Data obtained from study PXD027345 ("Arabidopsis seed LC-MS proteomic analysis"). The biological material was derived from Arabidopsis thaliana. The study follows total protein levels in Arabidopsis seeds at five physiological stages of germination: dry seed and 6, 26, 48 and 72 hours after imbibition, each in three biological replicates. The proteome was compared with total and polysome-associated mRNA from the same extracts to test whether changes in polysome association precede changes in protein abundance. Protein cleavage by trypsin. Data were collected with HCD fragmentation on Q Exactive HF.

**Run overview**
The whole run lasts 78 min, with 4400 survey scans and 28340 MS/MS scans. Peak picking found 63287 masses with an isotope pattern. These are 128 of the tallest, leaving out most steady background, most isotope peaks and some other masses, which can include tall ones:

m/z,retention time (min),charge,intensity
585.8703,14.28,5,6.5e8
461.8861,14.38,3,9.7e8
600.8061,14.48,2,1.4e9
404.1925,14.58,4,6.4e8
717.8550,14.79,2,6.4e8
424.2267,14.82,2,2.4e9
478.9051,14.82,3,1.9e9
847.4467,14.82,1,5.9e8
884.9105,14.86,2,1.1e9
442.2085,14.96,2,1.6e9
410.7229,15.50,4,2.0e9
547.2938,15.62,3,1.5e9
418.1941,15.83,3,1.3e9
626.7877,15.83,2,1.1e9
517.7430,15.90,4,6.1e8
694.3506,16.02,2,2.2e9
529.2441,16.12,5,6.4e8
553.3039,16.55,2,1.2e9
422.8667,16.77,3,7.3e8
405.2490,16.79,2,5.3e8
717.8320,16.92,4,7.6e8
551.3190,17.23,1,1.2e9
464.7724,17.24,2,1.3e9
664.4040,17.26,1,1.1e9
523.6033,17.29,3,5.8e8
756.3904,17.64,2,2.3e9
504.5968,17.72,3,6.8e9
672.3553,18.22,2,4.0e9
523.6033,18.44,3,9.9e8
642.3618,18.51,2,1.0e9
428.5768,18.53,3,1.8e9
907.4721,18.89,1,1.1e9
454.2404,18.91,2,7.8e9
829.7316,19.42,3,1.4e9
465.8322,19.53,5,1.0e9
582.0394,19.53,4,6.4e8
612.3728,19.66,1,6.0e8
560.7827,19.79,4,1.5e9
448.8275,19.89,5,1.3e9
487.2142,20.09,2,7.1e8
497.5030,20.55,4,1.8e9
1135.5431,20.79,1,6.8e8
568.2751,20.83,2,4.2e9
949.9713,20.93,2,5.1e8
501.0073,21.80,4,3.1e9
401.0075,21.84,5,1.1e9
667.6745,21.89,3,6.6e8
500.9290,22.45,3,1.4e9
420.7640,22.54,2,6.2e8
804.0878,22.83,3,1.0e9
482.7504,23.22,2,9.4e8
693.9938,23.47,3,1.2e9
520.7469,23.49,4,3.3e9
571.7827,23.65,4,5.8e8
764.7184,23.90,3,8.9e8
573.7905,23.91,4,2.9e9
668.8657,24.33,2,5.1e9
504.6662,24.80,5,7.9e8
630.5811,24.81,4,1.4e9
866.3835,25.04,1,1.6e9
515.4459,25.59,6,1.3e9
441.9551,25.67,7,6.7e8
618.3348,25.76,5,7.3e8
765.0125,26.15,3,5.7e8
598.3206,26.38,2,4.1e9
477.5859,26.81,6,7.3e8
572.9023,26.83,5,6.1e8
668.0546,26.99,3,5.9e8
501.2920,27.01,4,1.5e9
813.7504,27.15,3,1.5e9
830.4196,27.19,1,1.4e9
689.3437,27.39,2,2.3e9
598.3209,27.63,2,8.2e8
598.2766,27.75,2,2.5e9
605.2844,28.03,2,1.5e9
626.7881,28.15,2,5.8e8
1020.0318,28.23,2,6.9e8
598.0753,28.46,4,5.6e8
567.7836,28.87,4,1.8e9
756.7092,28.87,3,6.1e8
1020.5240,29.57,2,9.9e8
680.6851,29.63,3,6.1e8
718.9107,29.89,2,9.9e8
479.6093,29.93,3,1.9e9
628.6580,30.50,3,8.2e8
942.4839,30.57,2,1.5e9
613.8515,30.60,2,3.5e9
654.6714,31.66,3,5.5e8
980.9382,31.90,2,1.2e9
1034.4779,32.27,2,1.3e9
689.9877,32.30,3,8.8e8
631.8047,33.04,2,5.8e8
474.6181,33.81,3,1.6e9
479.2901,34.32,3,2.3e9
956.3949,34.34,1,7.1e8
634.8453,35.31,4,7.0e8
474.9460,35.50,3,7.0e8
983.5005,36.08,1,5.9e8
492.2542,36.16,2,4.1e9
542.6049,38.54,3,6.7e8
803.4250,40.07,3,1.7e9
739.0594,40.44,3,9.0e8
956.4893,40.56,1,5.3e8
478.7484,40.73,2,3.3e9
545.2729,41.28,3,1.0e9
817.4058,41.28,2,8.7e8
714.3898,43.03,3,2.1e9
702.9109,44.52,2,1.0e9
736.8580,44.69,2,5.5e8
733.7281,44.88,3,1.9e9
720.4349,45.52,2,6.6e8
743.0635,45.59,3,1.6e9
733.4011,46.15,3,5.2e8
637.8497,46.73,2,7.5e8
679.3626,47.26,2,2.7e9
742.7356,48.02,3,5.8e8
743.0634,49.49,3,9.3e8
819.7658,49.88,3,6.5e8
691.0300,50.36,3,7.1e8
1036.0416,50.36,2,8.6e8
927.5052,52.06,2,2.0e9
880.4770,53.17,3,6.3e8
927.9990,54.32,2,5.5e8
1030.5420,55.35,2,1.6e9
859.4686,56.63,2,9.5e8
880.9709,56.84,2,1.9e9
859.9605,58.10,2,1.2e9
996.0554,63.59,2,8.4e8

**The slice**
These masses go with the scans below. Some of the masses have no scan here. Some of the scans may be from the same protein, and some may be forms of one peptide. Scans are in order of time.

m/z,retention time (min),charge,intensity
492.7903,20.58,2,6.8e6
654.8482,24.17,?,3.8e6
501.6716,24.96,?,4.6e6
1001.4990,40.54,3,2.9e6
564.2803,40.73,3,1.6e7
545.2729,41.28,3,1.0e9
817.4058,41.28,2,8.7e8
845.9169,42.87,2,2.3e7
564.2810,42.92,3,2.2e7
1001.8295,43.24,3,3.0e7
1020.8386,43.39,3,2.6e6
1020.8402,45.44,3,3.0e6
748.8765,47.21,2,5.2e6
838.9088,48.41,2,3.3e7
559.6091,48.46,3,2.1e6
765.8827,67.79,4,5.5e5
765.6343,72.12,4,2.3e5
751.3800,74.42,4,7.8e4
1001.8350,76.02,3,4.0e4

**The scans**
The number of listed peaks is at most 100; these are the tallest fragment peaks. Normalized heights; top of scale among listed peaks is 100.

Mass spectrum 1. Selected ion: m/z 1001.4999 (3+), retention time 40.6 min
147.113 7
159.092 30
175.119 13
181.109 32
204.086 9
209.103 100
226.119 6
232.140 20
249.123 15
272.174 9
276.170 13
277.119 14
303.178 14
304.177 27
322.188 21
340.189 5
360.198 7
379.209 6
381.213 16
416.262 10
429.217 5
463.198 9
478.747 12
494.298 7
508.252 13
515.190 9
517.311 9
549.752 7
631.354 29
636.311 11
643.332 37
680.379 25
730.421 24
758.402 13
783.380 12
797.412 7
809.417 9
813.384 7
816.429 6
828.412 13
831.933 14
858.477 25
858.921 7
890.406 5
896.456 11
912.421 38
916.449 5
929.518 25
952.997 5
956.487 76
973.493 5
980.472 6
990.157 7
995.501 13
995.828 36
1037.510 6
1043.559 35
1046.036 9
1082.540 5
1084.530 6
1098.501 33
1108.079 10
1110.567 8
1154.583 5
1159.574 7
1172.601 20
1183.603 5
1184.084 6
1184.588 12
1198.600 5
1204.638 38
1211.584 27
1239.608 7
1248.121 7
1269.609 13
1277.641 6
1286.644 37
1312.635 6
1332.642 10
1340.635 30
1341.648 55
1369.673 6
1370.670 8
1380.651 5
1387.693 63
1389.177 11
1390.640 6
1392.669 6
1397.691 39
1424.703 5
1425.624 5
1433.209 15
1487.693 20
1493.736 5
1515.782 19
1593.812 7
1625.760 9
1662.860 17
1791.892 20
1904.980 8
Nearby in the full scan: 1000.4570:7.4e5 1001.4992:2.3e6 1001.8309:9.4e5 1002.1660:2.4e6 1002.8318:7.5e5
Candidate sequences: {"HAIGEQFEWIEFKTNENAQVNTLAGR": "confident, 99%"}
Fragment ions: [(209.10, "b2"), (1387.69, "y13"), (1341.65, "b23-18^2"), (1397.69, "y24^2"), (912.42, "b8"), (1286.64, "y12"), (995.83, "parent-17^3"), (1043.56, "y10"), (1098.50, "b9"), (181.11, "a2"), (1340.64, "b11"), (159.09, "imm(W)"), (631.35, "y6"), (304.18, "b3-18"), (1211.58, "b10"), (858.48, "y8"), (929.52, "y9"), (730.42, "y7"), (322.19, "b3"), (232.14, "y2"), (1487.69, "b12"), (1791.89, "y16"), (1172.60, "y11"), (1515.78, "y14"), (1662.86, "y15"), (1433.21, "y25^2"), (249.12, "FE-28 internal"), (831.93, "y15^2"), (303.18, "y3"), (277.12, "FE internal"), (276.17, "FK internal"), (758.40, "y14^2"), (175.12, "y1"), (995.50, "parent-18^3"), (508.25, "b5"), (1269.61, "y12-17"), (1184.59, "y20^2 M+1"), (783.38, "b7"), (636.31, "b6"), (1389.18, "y24-17^2"), (896.46, "y16^2"), (1332.64, "y23-17^2"), (416.26, "y4"), (1046.04, "y18^2"), (517.31, "y5"), (463.20, "FEW internal"), (1370.67, "y13-17"), (1110.57, "y19^2"), (1904.98, "y17"), (858.92, "b14^2"), (1239.61, "y21-17^2"), (1248.12, "y21^2"), (549.75, "b9^2"), (1184.08, "y20^2"), (379.21, "b4"), (1312.64, "y22^2"), (1369.67, "y13-18"), (980.47, "b16^2"), (953.00, "y17^2"), (1154.58, "y11-18"), (429.22, "EWI internal"), (1424.70, "y25-17^2")]

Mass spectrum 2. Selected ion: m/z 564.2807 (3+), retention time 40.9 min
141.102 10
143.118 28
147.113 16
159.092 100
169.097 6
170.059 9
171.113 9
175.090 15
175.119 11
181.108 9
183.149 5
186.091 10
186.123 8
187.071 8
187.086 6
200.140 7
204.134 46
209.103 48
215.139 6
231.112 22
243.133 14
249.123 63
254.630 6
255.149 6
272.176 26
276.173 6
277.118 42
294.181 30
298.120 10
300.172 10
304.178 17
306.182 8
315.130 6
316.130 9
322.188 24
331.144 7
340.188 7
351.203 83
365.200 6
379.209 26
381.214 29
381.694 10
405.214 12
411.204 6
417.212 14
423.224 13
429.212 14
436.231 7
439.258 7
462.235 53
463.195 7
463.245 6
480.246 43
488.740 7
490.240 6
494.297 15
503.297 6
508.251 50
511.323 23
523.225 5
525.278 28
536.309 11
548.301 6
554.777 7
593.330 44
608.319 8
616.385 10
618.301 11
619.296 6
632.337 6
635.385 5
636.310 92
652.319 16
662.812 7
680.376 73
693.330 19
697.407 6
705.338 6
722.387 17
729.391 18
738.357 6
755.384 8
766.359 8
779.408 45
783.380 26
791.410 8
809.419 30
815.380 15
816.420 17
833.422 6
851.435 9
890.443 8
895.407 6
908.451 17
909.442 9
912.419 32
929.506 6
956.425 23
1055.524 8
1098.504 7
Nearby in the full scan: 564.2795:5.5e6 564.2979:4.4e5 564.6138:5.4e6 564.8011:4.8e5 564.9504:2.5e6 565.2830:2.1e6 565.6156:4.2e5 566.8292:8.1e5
Against scan 1, the neutral mass is about 1311.66 Da lighter. Shared peaks include that scan's b2, b3, b4, b5, b6, b7, b8 and b9. Shifted by that mass: scan 1's y15 to 351.20 (y2 here), y16 to 480.25 (y3 here), y17 to 593.33 (y4 here).
Candidate sequences: {"HAIGEQFEWIEFK[Carbamidomethyl]": "leaning, 65%", "HAIGEQFEWIE[Carbamidomethyl]FK": "doubtful, 10%"}
Fragment ions, assuming the first: [(159.09, "imm(W)"), (636.31, "b6"), (351.20, "y2"), (249.12, "FE-28 internal"), (462.24, "y3-18"), (508.25, "b5"), (209.10, "b2"), (204.13, "y1"), (779.41, "y5"), (593.33, "y4"), (480.25, "y3"), (277.12, "FE internal"), (912.42, "b8"), (143.12, "IG-28 internal"), (272.18, "WI-28 internal"), (379.21, "b4"), (783.38, "b7"), (322.19, "b3"), (908.45, "y6"), (304.18, "b3-18"), (429.21, "EWI internal"), (243.13, "IE internal"), (618.30, "b6-18"), (300.17, "WI internal"), (298.12, "EW-18 internal"), (381.69, "y5-17^2"), (181.11, "a2"), (316.13, "EW internal"), (171.11, "IG internal"), (755.38, "a7"), (890.44, "y6-18"), (608.32, "a6"), (766.36, "b7-17"), (1055.52, "y7"), (187.07, "GE internal"), (186.12, "y1-18"), (1098.50, "b9"), (463.20, "FEW internal"), (254.63, "b5^2"), (490.24, "b5-18"), (215.14, "IE-28 internal"), (315.13, "GEQ internal"), (411.20, "EWI-18 internal")]

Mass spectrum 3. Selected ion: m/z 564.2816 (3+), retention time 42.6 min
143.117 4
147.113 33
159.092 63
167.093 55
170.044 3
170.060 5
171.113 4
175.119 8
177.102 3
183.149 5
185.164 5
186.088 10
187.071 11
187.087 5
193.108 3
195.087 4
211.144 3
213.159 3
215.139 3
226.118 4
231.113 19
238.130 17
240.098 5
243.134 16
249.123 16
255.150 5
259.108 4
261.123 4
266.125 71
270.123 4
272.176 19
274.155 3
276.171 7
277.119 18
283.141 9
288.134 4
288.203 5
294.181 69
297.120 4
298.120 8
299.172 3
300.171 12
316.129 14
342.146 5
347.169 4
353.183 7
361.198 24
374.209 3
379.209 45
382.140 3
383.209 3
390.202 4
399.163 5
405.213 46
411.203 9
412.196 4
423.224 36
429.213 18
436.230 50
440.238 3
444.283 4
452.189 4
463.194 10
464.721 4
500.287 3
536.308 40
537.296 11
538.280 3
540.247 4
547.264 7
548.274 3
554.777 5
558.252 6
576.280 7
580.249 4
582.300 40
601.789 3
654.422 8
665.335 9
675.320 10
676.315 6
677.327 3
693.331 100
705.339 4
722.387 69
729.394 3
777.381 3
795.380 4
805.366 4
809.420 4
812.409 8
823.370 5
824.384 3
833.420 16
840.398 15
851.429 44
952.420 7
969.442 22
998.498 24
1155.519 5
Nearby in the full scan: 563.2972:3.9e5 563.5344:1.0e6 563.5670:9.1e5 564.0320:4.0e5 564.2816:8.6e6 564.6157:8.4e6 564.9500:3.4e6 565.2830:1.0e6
Candidate sequences: {"H[Carbamidomethyl]AIGEQFEWIEFK": "tentative, 50%", "[Carbamidomethyl]-HAIGEQFEWIEFK": "doubtful, 20%"}
Fragment ions, assuming the first: [(693.33, "b6"), (266.13, "b2"), (294.18, "y2"), (722.39, "y5"), (159.09, "imm(W)"), (167.09, "a1"), (436.23, "b4"), (405.21, "y3-18"), (379.21, "b3"), (851.43, "y6"), (536.31, "y4"), (423.22, "y3"), (147.11, "y1"), (998.50, "y7"), (361.20, "b3-18"), (969.44, "b8"), (272.18, "WI-28 internal"), (429.21, "EWI internal"), (277.12, "FE internal"), (238.13, "a2"), (249.12, "FE-28 internal"), (243.13, "IE internal"), (833.42, "y6-18"), (840.40, "b7"), (316.13, "EW internal"), (300.17, "WI internal"), (187.07, "GE internal"), (463.19, "FEW internal"), (675.32, "b6-18"), (411.20, "EWI-18 internal"), (283.14, "b5^2"), (665.34, "a6"), (812.41, "a7"), (298.12, "EW-18 internal"), (547.26, "b5-18"), (353.18, "y5-17^2"), (276.17, "y2-18"), (576.28, "FEWI internal"), (952.42, "b8-17"), (558.25, "EWIE internal"), (823.37, "b7-17"), (554.78, "y8-18^2"), (1155.52, "b9"), (288.13, "EW-28 internal"), (171.11, "IG internal"), (347.17, "b6^2"), (390.20, "IEF internal"), (259.11, "FE-18 internal"), (143.12, "IG-28 internal"), (215.14, "IE-28 internal")]

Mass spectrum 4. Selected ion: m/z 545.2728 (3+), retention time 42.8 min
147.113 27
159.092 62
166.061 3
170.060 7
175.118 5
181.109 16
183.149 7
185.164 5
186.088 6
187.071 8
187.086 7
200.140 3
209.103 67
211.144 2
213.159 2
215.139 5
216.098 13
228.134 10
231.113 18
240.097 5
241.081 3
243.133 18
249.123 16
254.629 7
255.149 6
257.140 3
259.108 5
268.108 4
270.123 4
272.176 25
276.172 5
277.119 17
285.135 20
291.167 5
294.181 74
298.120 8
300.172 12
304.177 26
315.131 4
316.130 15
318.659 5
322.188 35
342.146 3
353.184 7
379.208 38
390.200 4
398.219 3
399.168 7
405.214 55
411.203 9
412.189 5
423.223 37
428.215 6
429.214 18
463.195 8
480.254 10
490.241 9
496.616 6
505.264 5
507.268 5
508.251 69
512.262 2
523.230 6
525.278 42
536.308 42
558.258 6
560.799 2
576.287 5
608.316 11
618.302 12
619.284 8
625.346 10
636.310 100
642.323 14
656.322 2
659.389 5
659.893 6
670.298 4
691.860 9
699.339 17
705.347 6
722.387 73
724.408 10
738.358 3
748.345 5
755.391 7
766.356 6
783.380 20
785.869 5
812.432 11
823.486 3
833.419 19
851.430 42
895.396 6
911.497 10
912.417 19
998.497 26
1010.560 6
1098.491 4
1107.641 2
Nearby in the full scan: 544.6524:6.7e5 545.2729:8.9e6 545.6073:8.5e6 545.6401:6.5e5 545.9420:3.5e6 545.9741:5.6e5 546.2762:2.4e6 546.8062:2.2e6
Compared with scan 1, the neutral mass is about 1368.68 Da lighter. Shared peaks include that scan's b2, b3, b4, b5, b6, b7, b8 and b9. Moved by the same mass: scan 1's y15 to 294.18 (y2 here), y17 to 536.31 (y4 here).
Candidate sequences: {"HAIGEQFEWIEFK": "confident, 99%"}
Fragment ions: [(636.31, "b6"), (294.18, "y2"), (722.39, "y5"), (508.25, "b5"), (209.10, "b2"), (159.09, "imm(W)"), (405.21, "y3-18"), (851.43, "y6"), (536.31, "y4"), (379.21, "b4"), (423.22, "y3"), (322.19, "b3"), (147.11, "y1"), (304.18, "b3-18"), (998.50, "y7"), (272.18, "WI-28 internal"), (783.38, "b7"), (833.42, "y6-18"), (912.42, "b8"), (429.21, "EWI internal"), (243.13, "IE internal"), (277.12, "FE internal"), (181.11, "a2"), (249.12, "FE-28 internal"), (316.13, "EW internal"), (300.17, "WI internal"), (618.30, "b6-18"), (608.32, "a6"), (480.25, "a5"), (411.20, "EWI-18 internal"), (490.24, "b5-18"), (187.07, "GE internal"), (463.20, "FEW internal"), (298.12, "EW-18 internal"), (619.28, "b6-17"), (353.18, "y5-17^2"), (254.63, "b5^2"), (895.40, "b8-17"), (558.26, "EWIE internal"), (766.36, "b7-17"), (428.22, "IGEQ internal"), (318.66, "b6^2"), (215.14, "IE-28 internal"), (276.17, "y2-18"), (259.11, "FE-18 internal"), (1098.49, "b9"), (315.13, "GEQ internal"), (390.20, "IEF internal")]

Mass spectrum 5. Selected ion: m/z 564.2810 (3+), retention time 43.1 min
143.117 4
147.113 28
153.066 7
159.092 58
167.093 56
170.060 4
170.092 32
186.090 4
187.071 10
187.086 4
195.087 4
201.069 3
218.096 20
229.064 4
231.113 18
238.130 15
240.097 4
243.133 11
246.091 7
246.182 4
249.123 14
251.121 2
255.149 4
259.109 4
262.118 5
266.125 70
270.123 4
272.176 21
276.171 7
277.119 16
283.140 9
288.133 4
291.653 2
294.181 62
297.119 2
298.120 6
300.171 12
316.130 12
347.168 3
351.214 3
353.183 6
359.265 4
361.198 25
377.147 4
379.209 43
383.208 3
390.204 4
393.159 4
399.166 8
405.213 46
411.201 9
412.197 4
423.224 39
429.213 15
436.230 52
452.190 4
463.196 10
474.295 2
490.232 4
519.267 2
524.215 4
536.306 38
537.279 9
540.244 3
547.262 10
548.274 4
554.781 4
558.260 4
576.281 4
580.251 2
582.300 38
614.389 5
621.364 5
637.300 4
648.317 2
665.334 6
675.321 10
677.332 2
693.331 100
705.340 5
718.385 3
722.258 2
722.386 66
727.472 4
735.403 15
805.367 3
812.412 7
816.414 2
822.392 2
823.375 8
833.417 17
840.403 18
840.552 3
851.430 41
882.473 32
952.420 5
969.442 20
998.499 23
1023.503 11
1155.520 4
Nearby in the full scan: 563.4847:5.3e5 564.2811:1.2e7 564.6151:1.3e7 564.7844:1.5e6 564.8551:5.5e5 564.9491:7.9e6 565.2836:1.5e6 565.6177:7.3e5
Compared with scan 4, the neutral mass is about 57.02 Da heavier. Shared peaks include that scan's y1, y2, y3, y4, y5, y6 and y7. Moved by the same mass, divided by the ion's charge: scan 4's b2 to 266.13, b3 to 379.21, b4 to 436.23, b5^2 to 283.14, b6 to 693.33.
Candidate sequences: {"H[Carbamidomethyl]AIGEQFEWIEFK": "tentative, 55%", "[Carbamidomethyl]-HAIGEQFEWIEFK": "doubtful, 35%"}
Fragment ions, assuming the first: [(693.33, "b6"), (266.13, "b2"), (722.39, "y5"), (294.18, "y2"), (159.09, "imm(W)"), (167.09, "a1"), (436.23, "b4"), (405.21, "y3-18"), (379.21, "b3"), (851.43, "y6"), (423.22, "y3"), (536.31, "y4"), (147.11, "y1"), (361.20, "b3-18"), (998.50, "y7"), (272.18, "WI-28 internal"), (969.44, "b8"), (840.40, "b7"), (833.42, "y6-18"), (277.12, "FE internal"), (429.21, "EWI internal"), (238.13, "a2"), (249.12, "FE-28 internal"), (316.13, "EW internal"), (300.17, "WI internal"), (243.13, "IE internal"), (675.32, "b6-18"), (463.20, "FEW internal"), (547.26, "b5-18"), (187.07, "GE internal"), (283.14, "b5^2"), (411.20, "EWI-18 internal"), (823.38, "b7-17"), (276.17, "y2-18"), (353.18, "y5-17^2"), (665.33, "a6"), (298.12, "EW-18 internal"), (952.42, "b8-17"), (576.28, "FEWI internal"), (259.11, "FE-18 internal"), (1155.52, "b9"), (288.13, "EW-28 internal"), (390.20, "IEF internal"), (554.78, "y8-18^2"), (351.21, "a3"), (347.17, "b6^2"), (822.39, "b7-18")]

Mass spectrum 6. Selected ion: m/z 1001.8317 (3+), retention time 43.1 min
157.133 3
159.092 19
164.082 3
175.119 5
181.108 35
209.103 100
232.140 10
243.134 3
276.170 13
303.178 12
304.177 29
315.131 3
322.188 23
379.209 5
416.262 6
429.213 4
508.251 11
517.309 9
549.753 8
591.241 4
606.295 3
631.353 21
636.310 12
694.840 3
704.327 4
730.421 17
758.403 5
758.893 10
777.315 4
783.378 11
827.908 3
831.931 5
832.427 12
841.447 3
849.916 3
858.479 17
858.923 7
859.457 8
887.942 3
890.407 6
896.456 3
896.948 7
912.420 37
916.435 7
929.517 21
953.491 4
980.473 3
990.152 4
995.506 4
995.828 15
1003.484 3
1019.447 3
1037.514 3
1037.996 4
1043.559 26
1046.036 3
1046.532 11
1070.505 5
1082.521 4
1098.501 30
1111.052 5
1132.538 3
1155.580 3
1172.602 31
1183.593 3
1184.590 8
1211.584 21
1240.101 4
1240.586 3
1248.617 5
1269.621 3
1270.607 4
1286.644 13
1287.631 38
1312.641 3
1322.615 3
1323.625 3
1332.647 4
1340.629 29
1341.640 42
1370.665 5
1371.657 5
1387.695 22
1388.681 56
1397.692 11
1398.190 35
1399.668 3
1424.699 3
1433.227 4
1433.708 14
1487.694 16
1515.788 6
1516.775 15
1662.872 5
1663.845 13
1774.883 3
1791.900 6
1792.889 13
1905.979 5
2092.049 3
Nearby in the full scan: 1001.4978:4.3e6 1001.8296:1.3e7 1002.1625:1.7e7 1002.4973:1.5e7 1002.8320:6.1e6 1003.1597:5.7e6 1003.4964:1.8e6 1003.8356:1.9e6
Compared with scan 1, the neutral mass is about 1.00 Da heavier. The peaks in common include scan 1's y4, y5, y6, y7, y8, y9, y10 and y11. Shifted by that mass, divided by the ion's charge: scan 1's y12 to 1287.63, y13 to 1388.68, y14 to 1516.78, y14^2 to 758.89, y15 to 1663.85.
Candidate sequences: {"HAIGEQFEWIEFKTN[Deamidated]ENAQVNTLAGR": "confident, 99%"}
Fragment ions: [(209.10, "b2"), (1388.68, "y13"), (1341.64, "y23^2"), (1287.63, "y12"), (912.42, "b8"), (181.11, "a2"), (1398.19, "y24^2"), (1172.60, "y11"), (1098.50, "b9"), (304.18, "b3-18"), (1340.63, "b11"), (1043.56, "y10"), (322.19, "b3"), (929.52, "y9"), (1211.58, "b10"), (631.35, "y6"), (159.09, "imm(W)"), (858.48, "y8"), (730.42, "y7"), (1487.69, "b12"), (1516.78, "y14"), (995.83, "parent-18^3"), (1433.71, "y25^2"), (1663.85, "y15"), (276.17, "FK internal"), (1792.89, "y16"), (832.43, "y15^2"), (303.18, "y3"), (636.31, "b6"), (508.25, "b5"), (783.38, "b7"), (1046.53, "y18^2"), (758.89, "y14^2"), (232.14, "y2"), (517.31, "y5"), (549.75, "b9^2"), (1184.59, "y20^2"), (858.92, "b14^2"), (916.44, "b15^2"), (896.95, "y16^2"), (416.26, "y4"), (1070.51, "a9"), (1248.62, "y21^2"), (175.12, "y1"), (1905.98, "y17"), (1371.66, "y13-17"), (1370.67, "y13-18"), (379.21, "b4"), (1111.05, "y19^2"), (953.49, "y17^2"), (1240.10, "y21-17^2"), (429.21, "EWI internal"), (1332.65, "y23-18^2"), (1270.61, "y12-17"), (315.13, "GEQ internal"), (606.30, "b10^2"), (243.13, "IE internal"), (1774.88, "y16-18"), (1269.62, "y12-18"), (887.94, "y16-18^2"), (1183.59, "a10"), (849.92, "b14-18^2"), (1312.64, "a11"), (1155.58, "y11-17"), (1424.70, "y25-18^2"), (2092.05, "y18"), (1323.63, "b11-18 M+1"), (1037.51, "y18-18^2"), (841.45, "y8-17"), (1322.62, "b11-18"), (694.84, "y13^2")]

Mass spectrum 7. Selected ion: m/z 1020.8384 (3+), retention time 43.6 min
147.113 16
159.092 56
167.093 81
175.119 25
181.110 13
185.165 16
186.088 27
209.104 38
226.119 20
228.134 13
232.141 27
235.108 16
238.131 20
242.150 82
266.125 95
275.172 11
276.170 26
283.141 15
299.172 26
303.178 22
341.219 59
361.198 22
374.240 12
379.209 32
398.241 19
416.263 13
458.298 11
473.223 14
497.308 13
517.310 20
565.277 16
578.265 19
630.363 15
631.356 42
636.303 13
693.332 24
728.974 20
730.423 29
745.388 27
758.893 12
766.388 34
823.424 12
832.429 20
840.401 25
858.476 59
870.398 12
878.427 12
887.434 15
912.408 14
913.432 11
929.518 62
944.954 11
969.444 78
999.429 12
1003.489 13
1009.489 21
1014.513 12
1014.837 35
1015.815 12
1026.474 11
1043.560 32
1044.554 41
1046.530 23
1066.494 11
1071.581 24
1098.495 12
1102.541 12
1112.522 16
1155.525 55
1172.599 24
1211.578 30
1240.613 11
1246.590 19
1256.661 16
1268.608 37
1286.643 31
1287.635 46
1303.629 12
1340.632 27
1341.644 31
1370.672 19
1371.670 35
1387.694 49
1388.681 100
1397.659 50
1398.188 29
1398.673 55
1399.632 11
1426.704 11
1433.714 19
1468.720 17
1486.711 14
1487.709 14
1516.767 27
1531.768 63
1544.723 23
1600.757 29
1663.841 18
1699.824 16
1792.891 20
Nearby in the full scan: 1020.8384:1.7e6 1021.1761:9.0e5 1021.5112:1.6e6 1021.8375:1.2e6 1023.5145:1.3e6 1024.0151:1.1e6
Compared with scan 1, this peptide measures about 58.02 Da heavier. Shared peaks include scan 1's y6, y7, y8, y9, y10, y11, y12 and y13. Moved by the same mass, divided by the ion's charge: that scan's y22^2 to 1341.64, y24^2 to 1426.70.
Candidate sequences: {"HAIGEQFEWIEFK[Carboxymethyl]TNENAQVNTLAGR": "leaning, 70%"}
Fragment ions: [(242.15, "AIG internal"), (929.52, "y9"), (858.48, "y8"), (159.09, "imm(W)"), (1387.69, "y13"), (1287.64, "y12 M+1"), (631.36, "y6"), (209.10, "b2"), (1268.61, "y21-17^2"), (1014.84, "parent-18^3"), (1043.56, "y10"), (379.21, "b4"), (1286.64, "y12"), (1341.64, "y22^2"), (1211.58, "b10"), (730.42, "y7"), (1340.63, "b11"), (232.14, "y2"), (299.17, "AQV internal"), (175.12, "y1"), (1172.60, "y11"), (303.18, "y3"), (361.20, "b4-18"), (517.31, "y5"), (1370.67, "y13-17"), (912.41, "b8"), (1487.71, "b12"), (636.30, "b6"), (181.11, "a2"), (416.26, "y4"), (1098.50, "b9"), (1066.49, "b17^2"), (1426.70, "y24^2"), (944.95, "b15^2")]

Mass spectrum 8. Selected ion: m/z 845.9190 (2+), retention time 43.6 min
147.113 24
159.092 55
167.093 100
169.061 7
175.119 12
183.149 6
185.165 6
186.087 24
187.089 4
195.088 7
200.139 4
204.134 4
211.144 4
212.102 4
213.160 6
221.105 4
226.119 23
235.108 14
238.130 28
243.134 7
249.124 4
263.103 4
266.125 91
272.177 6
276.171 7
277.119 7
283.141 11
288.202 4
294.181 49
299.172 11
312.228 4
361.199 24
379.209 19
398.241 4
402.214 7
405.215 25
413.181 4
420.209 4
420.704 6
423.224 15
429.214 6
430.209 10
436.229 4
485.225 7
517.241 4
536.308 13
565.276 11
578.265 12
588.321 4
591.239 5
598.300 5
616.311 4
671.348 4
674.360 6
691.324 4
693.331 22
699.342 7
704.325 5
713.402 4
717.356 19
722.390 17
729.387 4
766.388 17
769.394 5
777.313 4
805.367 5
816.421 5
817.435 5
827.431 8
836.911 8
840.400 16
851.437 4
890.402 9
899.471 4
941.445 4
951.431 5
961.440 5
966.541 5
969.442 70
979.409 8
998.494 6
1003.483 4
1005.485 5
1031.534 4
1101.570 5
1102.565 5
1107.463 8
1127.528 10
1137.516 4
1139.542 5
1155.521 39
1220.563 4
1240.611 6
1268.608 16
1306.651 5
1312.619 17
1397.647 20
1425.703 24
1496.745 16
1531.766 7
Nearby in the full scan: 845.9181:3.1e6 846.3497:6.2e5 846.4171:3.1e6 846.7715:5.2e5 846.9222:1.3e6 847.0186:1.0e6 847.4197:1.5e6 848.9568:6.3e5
Relative to scan 4, the neutral mass is about 57.03 Da heavier. The peaks in common include scan 4's y1, y2, y3, y4, y5, y6 and y7. Shifted by that mass: scan 4's b2 to 266.13, b3 to 379.21, b4 to 436.23, b5 to 565.28, b6 to 693.33.
Candidate sequences: {"H[Carbamidomethyl]AIGEQFEWIEFK": "leaning, 70%", "[Carbamidomethyl]-HAIGEQFEWIEFK": "doubtful, 15%"}
Fragment ions, assuming the first: [(167.09, "a1"), (266.13, "b2"), (969.44, "b8"), (159.09, "imm(W)"), (294.18, "y2"), (1155.52, "b9"), (238.13, "a2"), (405.22, "y3-18"), (361.20, "b3-18"), (1425.70, "y11"), (147.11, "y1"), (693.33, "b6"), (1397.65, "b11"), (379.21, "b3"), (722.39, "y5"), (1312.62, "y10"), (1496.75, "y12"), (840.40, "b7"), (1268.61, "b10"), (423.22, "y3"), (536.31, "y4"), (578.27, "b9^2"), (565.28, "b5"), (1127.53, "a9"), (836.91, "parent-18^2"), (485.23, "b8^2"), (276.17, "y2-18"), (277.12, "FE internal"), (243.13, "IE internal"), (998.49, "y7"), (429.21, "EWI internal"), (420.70, "b7^2"), (1240.61, "a10"), (951.43, "b8-18"), (941.45, "a8"), (436.23, "b4"), (851.44, "y6"), (1137.52, "b9-18"), (249.12, "FE-28 internal")]

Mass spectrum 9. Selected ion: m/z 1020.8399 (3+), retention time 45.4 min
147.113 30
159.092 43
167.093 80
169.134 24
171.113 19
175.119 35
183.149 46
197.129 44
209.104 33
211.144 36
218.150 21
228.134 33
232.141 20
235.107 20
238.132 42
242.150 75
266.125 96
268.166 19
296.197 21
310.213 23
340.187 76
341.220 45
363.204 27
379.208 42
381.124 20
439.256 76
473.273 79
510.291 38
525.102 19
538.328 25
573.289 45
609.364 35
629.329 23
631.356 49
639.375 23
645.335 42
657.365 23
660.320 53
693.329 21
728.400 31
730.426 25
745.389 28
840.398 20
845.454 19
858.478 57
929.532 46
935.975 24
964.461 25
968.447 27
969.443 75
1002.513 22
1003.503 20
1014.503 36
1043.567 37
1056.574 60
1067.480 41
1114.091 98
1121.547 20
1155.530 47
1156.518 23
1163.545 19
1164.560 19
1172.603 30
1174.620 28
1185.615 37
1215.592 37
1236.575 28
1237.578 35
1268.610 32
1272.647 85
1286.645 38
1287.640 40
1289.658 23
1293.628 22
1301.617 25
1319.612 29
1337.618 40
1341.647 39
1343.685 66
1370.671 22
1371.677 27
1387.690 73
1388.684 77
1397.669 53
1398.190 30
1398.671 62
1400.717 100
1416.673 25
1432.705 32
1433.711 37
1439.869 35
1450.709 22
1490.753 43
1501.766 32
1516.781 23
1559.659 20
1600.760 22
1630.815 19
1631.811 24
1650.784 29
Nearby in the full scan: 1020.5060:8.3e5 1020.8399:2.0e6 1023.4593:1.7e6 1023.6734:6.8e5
Candidate sequences: not identified

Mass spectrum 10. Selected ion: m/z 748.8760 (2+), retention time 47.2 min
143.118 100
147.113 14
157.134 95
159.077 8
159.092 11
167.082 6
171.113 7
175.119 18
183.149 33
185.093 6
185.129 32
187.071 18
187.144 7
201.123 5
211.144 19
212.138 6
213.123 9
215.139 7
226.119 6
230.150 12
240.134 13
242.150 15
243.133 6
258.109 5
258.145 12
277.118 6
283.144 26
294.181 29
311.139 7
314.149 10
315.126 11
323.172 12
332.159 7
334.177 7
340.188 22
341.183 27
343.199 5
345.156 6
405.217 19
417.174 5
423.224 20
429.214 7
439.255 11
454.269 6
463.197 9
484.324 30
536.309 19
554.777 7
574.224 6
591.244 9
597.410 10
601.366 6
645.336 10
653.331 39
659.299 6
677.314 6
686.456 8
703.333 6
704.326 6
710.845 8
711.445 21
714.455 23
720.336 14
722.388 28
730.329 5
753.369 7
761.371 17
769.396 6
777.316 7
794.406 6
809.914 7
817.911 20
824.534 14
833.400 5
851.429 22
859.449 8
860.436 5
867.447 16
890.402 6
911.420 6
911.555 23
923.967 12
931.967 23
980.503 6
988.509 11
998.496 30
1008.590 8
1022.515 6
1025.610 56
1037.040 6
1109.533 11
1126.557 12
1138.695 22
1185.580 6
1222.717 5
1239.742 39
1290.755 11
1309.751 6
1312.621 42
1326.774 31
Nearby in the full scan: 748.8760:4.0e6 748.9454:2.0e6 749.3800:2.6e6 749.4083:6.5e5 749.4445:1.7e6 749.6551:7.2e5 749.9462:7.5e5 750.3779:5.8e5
Compared with scan 4, this peptide measures about 137.06 Da lighter. Shared peaks include scan 4's y1, y2, y3, y4, y5, y6 and y7. Shifted by that mass: that scan's b3 to 185.13 (b2 here), b4 to 242.15 (b3 here).
Candidate sequences: {"AIGEQFEWIEFK": "confident, 99%"}
Fragment ions: [(157.13, "a2"), (1312.62, "y10"), (185.13, "b2"), (998.50, "y7"), (294.18, "y2"), (722.39, "y5"), (851.43, "y6"), (423.22, "y3"), (536.31, "y4"), (405.22, "y3-18"), (242.15, "b3"), (147.11, "y1"), (1126.56, "y8"), (159.09, "imm(W)"), (1109.53, "y8-17"), (463.20, "FEW internal"), (429.21, "EWI internal"), (554.78, "y8-18^2")]

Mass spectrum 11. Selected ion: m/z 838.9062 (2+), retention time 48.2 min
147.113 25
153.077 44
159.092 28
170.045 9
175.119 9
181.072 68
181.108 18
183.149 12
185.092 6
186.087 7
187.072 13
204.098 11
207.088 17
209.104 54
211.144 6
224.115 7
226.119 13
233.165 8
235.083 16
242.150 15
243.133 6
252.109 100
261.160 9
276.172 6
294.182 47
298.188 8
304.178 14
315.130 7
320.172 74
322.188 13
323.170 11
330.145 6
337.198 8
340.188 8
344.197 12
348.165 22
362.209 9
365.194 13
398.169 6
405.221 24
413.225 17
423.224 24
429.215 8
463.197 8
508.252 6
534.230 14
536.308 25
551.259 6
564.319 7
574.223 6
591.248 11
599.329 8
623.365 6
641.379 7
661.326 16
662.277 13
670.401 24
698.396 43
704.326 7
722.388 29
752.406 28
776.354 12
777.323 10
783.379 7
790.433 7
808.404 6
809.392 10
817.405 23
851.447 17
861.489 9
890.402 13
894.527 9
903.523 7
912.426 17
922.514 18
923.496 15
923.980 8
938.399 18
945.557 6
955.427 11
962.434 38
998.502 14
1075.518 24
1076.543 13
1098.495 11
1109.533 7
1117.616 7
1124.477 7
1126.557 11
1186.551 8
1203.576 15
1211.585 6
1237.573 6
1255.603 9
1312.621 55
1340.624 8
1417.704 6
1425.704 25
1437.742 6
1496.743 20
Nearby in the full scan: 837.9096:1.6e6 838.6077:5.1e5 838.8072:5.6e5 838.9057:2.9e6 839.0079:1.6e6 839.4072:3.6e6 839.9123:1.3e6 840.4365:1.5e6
Relative to scan 4, the neutral mass is about 43.00 Da heavier. Shared peaks include that scan's y1, y2, y3, y4, y5 and y7. Moved by the same mass: scan 4's b2 to 252.11, b3 to 365.19, b5 to 551.26, b8 to 955.43.
Candidate sequences: {"[Carbamyl]-HAIGEQFEWIEFK": "fairly confident, 90%"}
Fragment ions: [(252.11, "b2"), (181.07, "b1"), (1312.62, "y10"), (294.18, "y2"), (153.08, "a1"), (722.39, "y5"), (159.09, "imm(W)"), (147.11, "y1"), (1425.70, "y11"), (536.31, "y4"), (423.22, "y3"), (1496.74, "y12"), (938.40, "b8-17"), (242.15, "AIG internal"), (998.50, "y7"), (187.07, "GE internal"), (365.19, "b3"), (955.43, "b8"), (1126.56, "y8"), (1255.60, "y9"), (429.22, "EWI internal"), (463.20, "FEW internal"), (337.20, "a3"), (1124.48, "b9-17"), (1109.53, "y8-17"), (315.13, "GEQ internal"), (224.12, "a2"), (1237.57, "b10-17"), (551.26, "b5"), (276.17, "y2-18"), (243.13, "IE internal")]

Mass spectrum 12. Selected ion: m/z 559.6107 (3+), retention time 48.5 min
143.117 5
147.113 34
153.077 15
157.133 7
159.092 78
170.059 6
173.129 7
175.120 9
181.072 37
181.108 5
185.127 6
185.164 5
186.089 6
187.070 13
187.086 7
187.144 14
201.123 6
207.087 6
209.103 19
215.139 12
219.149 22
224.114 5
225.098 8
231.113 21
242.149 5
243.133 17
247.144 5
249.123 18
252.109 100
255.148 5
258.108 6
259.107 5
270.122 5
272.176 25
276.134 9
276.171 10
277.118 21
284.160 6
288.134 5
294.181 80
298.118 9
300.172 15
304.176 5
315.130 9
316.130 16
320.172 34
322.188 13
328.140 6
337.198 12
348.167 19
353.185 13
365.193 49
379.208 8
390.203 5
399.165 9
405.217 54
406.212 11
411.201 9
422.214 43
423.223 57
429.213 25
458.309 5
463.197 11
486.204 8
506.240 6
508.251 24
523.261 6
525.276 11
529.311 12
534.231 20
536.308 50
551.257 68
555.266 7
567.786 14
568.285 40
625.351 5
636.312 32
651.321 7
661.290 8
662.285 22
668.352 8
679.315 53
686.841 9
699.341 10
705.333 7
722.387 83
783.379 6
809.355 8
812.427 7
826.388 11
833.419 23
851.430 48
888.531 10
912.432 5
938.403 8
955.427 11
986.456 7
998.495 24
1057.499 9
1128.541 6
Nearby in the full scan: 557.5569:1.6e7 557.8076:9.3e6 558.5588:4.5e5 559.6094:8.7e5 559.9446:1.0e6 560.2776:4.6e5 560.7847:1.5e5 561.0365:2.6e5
The same neutral mass as scan 11, in a different charge state and at about the same time. The peaks in common include that scan's b5, b8, y1, y2, y3, y4, y5 and y7.
Candidate sequences: {"[Carbamyl]-HAIGEQFEWIEFK": "fairly confident, 85%"}
Fragment ions: [(252.11, "b2"), (722.39, "y5"), (294.18, "y2"), (159.09, "imm(W)"), (551.26, "b5"), (423.22, "y3"), (405.22, "y3-18"), (679.32, "b6"), (536.31, "y4"), (365.19, "b3"), (851.43, "y6"), (422.21, "b4"), (181.07, "b1"), (147.11, "y1"), (429.21, "EWI internal"), (272.18, "WI-28 internal"), (998.50, "y7"), (833.42, "y6-18"), (662.29, "b6-17"), (277.12, "FE internal"), (249.12, "FE-28 internal"), (243.13, "IE internal"), (316.13, "EW internal"), (153.08, "a1"), (300.17, "WI internal"), (353.19, "y5-17^2"), (187.07, "GE internal"), (337.20, "a3"), (215.14, "IE-28 internal"), (955.43, "b8"), (826.39, "b7"), (463.20, "FEW internal"), (276.17, "y2-18"), (315.13, "GEQ internal"), (411.20, "EWI-18 internal"), (276.13, "b5^2"), (298.12, "EW-18 internal"), (809.36, "b7-17"), (938.40, "b8-17"), (651.32, "a6"), (157.13, "AI-28 internal"), (555.27, "y8-17^2"), (258.11, "EQ internal"), (185.13, "AI internal"), (523.26, "a5"), (288.13, "EW-28 internal"), (224.11, "a2"), (259.11, "FE-18 internal"), (242.15, "AIG internal"), (390.20, "IEF internal")]

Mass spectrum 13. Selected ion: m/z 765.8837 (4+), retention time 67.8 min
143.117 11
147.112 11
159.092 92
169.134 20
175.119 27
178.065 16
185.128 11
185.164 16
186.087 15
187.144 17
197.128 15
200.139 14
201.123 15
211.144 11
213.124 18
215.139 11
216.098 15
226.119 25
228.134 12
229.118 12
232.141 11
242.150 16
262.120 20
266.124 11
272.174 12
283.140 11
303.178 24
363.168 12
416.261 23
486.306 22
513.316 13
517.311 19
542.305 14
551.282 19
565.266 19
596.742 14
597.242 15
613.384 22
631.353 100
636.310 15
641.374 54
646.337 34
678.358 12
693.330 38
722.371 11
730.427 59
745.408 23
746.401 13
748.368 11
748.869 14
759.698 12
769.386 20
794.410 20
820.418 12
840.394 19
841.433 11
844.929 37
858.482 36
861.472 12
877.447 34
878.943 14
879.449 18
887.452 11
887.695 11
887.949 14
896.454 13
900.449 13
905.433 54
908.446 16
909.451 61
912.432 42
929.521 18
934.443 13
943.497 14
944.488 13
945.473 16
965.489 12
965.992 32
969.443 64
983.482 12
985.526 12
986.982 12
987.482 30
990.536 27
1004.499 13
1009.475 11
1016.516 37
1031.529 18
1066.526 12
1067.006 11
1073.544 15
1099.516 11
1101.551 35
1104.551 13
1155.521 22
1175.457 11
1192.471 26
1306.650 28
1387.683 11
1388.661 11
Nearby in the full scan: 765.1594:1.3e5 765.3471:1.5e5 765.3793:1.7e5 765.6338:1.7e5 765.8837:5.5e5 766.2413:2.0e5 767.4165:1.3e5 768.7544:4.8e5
Candidate sequences: {"HAIGEQFEWIEFK[Carboxymethyl]TNENAQVNTLAGR": "tentative, 45%"}
Fragment ions: [(631.35, "y6"), (159.09, "imm(W)"), (730.43, "y7"), (912.43, "b8"), (858.48, "y8"), (175.12, "y1"), (303.18, "y3"), (416.26, "y4"), (517.31, "y5"), (929.52, "y9"), (242.15, "AIG internal"), (636.31, "b6"), (1066.53, "y18-17^2"), (1387.68, "y13"), (232.14, "y2"), (1009.48, "b16^2")]

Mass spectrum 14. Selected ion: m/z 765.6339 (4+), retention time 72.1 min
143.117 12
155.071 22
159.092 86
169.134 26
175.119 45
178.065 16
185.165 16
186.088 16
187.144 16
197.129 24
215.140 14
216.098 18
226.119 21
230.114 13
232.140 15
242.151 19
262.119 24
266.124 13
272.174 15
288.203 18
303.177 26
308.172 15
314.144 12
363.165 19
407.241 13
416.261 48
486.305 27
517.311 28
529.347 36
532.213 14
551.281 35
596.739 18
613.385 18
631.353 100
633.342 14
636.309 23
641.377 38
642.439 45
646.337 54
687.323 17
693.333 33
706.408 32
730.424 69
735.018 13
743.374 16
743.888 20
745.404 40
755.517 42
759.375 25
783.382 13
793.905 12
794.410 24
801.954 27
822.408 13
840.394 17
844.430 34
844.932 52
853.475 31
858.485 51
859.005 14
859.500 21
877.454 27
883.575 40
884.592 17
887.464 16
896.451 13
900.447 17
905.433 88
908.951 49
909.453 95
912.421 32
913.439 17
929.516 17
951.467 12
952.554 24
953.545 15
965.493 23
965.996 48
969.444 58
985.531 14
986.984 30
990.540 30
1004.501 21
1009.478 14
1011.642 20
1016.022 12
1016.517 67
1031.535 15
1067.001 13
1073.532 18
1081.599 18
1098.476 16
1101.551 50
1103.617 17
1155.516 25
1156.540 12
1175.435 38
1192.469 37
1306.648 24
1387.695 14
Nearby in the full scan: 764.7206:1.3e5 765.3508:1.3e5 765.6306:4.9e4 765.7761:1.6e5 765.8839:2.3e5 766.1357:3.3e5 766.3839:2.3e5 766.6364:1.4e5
Candidate sequences: {"H[Carbamidomethyl]AIGEQFEWIEFKTNENAQVNTLAGR": "tentative, 45%", "[Carbamidomethyl]-HAIGEQFEWIEFKTNENAQVNTLAGR": "doubtful, 30%"}
Fragment ions, assuming the first: [(631.35, "y6"), (159.09, "imm(W)"), (730.42, "y7"), (969.44, "b8"), (858.49, "y8"), (1101.55, "y19-18^2"), (416.26, "y4"), (175.12, "y1"), (693.33, "b6"), (517.31, "y5"), (303.18, "y3"), (1155.52, "b9"), (242.15, "AIG internal"), (840.39, "b7"), (929.52, "y9"), (232.14, "y2"), (1387.70, "y13"), (266.12, "b2"), (896.45, "y16^2"), (314.14, "NAQ internal"), (1156.54, "b19-18^2")]

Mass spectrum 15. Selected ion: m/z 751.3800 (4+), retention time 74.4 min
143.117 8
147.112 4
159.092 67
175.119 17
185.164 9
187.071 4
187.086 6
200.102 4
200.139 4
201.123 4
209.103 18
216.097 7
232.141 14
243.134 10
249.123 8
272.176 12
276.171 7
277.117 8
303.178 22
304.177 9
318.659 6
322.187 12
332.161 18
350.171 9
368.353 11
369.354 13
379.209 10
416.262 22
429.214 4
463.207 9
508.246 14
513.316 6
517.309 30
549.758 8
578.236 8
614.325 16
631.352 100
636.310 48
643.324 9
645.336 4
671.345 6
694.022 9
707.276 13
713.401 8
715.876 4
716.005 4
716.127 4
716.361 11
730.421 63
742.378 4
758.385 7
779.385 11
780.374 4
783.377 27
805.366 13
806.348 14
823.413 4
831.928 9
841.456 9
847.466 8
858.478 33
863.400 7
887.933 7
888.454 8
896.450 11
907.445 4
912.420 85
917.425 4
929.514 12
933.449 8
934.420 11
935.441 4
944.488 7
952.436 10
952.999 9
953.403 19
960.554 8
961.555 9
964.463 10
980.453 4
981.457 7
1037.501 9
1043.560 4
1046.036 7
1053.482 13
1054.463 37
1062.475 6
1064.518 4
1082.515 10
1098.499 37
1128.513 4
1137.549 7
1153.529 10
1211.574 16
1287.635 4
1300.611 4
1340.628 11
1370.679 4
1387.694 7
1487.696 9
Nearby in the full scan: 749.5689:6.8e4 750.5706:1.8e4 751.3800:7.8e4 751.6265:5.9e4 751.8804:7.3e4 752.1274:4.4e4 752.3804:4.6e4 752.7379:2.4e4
The same neutral mass as scan 1, at another charge, but 34 min later. Recurring here: that scan's y8, y9, y10, y13, y15^2, y16^2, y17^2 and y18^2.
Candidate sequences: {"HAIGEQFEWIEFKTNENAQVNTLAGR": "confident, 99%"}
Fragment ions: [(631.35, "y6"), (912.42, "b8"), (159.09, "imm(W)"), (730.42, "y7"), (636.31, "b6"), (1098.50, "b9"), (858.48, "y8"), (517.31, "y5"), (783.38, "b7"), (303.18, "y3"), (416.26, "y4"), (209.10, "b2"), (175.12, "y1"), (1211.57, "b10"), (614.33, "y6-17"), (232.14, "y2"), (508.25, "b5"), (929.51, "y9"), (322.19, "b3"), (896.45, "y16^2"), (1340.63, "b11"), (243.13, "IE internal"), (379.21, "b4"), (841.46, "y8-17"), (304.18, "b3-18"), (953.00, "y17^2"), (1487.70, "b12"), (831.93, "y15^2"), (713.40, "y7-17"), (277.12, "FE internal"), (549.76, "b9^2"), (249.12, "FE-28 internal"), (216.10, "TN internal"), (887.93, "y16-17^2"), (276.17, "FK internal"), (1387.69, "y13"), (944.49, "y17-17^2"), (1046.04, "y18^2"), (318.66, "b6^2"), (429.21, "EWI internal"), (1043.56, "y10"), (823.41, "y15-17^2"), (187.07, "GE internal"), (1128.51, "b19-17^2"), (1370.68, "y13-17"), (200.10, "AQ internal")]

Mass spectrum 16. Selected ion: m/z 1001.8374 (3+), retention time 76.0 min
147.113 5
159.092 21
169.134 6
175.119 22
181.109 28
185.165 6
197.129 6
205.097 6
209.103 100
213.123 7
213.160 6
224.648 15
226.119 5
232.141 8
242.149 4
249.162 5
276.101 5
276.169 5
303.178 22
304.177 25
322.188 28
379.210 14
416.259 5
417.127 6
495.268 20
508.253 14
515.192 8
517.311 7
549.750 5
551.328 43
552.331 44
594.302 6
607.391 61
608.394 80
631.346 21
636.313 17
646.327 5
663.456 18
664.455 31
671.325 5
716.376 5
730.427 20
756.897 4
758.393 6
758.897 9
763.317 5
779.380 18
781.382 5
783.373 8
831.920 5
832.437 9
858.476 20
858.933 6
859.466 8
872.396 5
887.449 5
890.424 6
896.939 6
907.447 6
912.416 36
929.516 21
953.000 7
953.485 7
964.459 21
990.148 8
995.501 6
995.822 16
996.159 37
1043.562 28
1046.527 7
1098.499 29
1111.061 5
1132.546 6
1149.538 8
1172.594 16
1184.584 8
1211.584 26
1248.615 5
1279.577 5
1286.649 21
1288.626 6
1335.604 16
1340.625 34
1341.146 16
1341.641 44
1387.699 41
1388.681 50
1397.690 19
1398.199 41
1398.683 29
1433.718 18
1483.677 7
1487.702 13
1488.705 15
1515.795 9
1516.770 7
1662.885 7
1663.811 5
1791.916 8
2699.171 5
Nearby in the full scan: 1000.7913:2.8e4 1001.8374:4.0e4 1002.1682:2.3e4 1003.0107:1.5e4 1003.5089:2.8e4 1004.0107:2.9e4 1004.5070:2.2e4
The same precursor as scan 6, but 33 min later. The peaks in common include that scan's y17^2, y18^2, y19^2, y20^2, y21^2, y23^2, y24^2 and y25^2.
Candidate sequences: {"HAIGEQFEWIEFKTN[Deamidated]ENAQVNTLAGR": "leaning, 65%", "HAIGEQFEWIEFKTNENAQVNTLAGR selected as M+1": "doubtful, 10%"}
Fragment ions, assuming the first: [(209.10, "b2"), (1388.68, "y13"), (1341.64, "y23^2"), (1398.20, "y24^2"), (996.16, "parent-17^3"), (912.42, "b8"), (1340.63, "b11"), (1098.50, "b9"), (322.19, "b3"), (181.11, "a2"), (1043.56, "y10"), (1211.58, "b10"), (304.18, "b3-18"), (175.12, "y1"), (303.18, "y3"), (631.35, "y6"), (929.52, "y9"), (159.09, "imm(W)"), (730.43, "y7"), (858.48, "y8"), (1433.72, "y25^2"), (636.31, "b6"), (1172.59, "y11"), (995.82, "parent-18^3"), (1488.71, "b12 M+1"), (508.25, "b5"), (379.21, "b4"), (1487.70, "b12"), (758.90, "y14^2"), (832.44, "y15^2"), (232.14, "y2"), (1184.58, "y20^2"), (783.37, "b7"), (1516.77, "y14"), (953.49, "y17^2"), (1046.53, "y18^2"), (517.31, "y5"), (858.93, "b14^2"), (907.45, "b15-18^2"), (896.94, "y16^2"), (549.75, "b9^2"), (276.17, "FK internal"), (1663.81, "y15"), (1248.62, "y21^2"), (1111.06, "y19^2"), (416.26, "y4"), (242.15, "AIG internal")]

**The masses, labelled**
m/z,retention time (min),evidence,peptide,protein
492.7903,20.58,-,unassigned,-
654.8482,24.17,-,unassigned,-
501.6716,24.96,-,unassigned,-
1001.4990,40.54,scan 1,HAIGEQFEWIEFKTNENAQVNTLAGR,CRB
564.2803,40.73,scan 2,HAIGEQFEWIEFK[Carbamidomethyl] (uncertain),"CRB, if the peptide is right"
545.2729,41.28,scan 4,HAIGEQFEWIEFK,CRB
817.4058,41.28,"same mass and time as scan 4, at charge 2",HAIGEQFEWIEFK,CRB
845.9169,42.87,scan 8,H[Carbamidomethyl]AIGEQFEWIEFK (site uncertain),CRB
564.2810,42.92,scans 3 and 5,H[Carbamidomethyl]AIGEQFEWIEFK (site uncertain),CRB
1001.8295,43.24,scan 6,HAIGEQFEWIEFKTN[Deamidated]ENAQVNTLAGR,CRB
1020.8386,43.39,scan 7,HAIGEQFEWIEFK[Carboxymethyl]TNENAQVNTLAGR (uncertain),"CRB, if the peptide is right"
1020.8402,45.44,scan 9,unassigned,-
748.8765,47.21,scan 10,AIGEQFEWIEFK,CRB
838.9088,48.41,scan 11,[Carbamyl]-HAIGEQFEWIEFK,CRB
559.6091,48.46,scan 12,[Carbamyl]-HAIGEQFEWIEFK,CRB
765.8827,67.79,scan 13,HAIGEQFEWIEFK[Carboxymethyl]TNENAQVNTLAGR (only a guess),"CRB, if the peptide is right"
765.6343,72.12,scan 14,H[Carbamidomethyl]AIGEQFEWIEFKTNENAQVNTLAGR (only a guess),"CRB, if the peptide is right"
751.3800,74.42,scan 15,HAIGEQFEWIEFKTNENAQVNTLAGR,CRB
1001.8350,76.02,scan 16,HAIGEQFEWIEFKTN[Deamidated]ENAQVNTLAGR (uncertain),"CRB, if the peptide is right"

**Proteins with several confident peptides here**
- Scans 1, 4, 5, 6, 8, 10, 11, 12 and 15: 3 peptides of 12S seed storage protein CRB (CRB, P15456). These scans cover residues 382-407 of its 455 residues. Scans 2, 3, 7, 13, 14 and 16 may belong here too.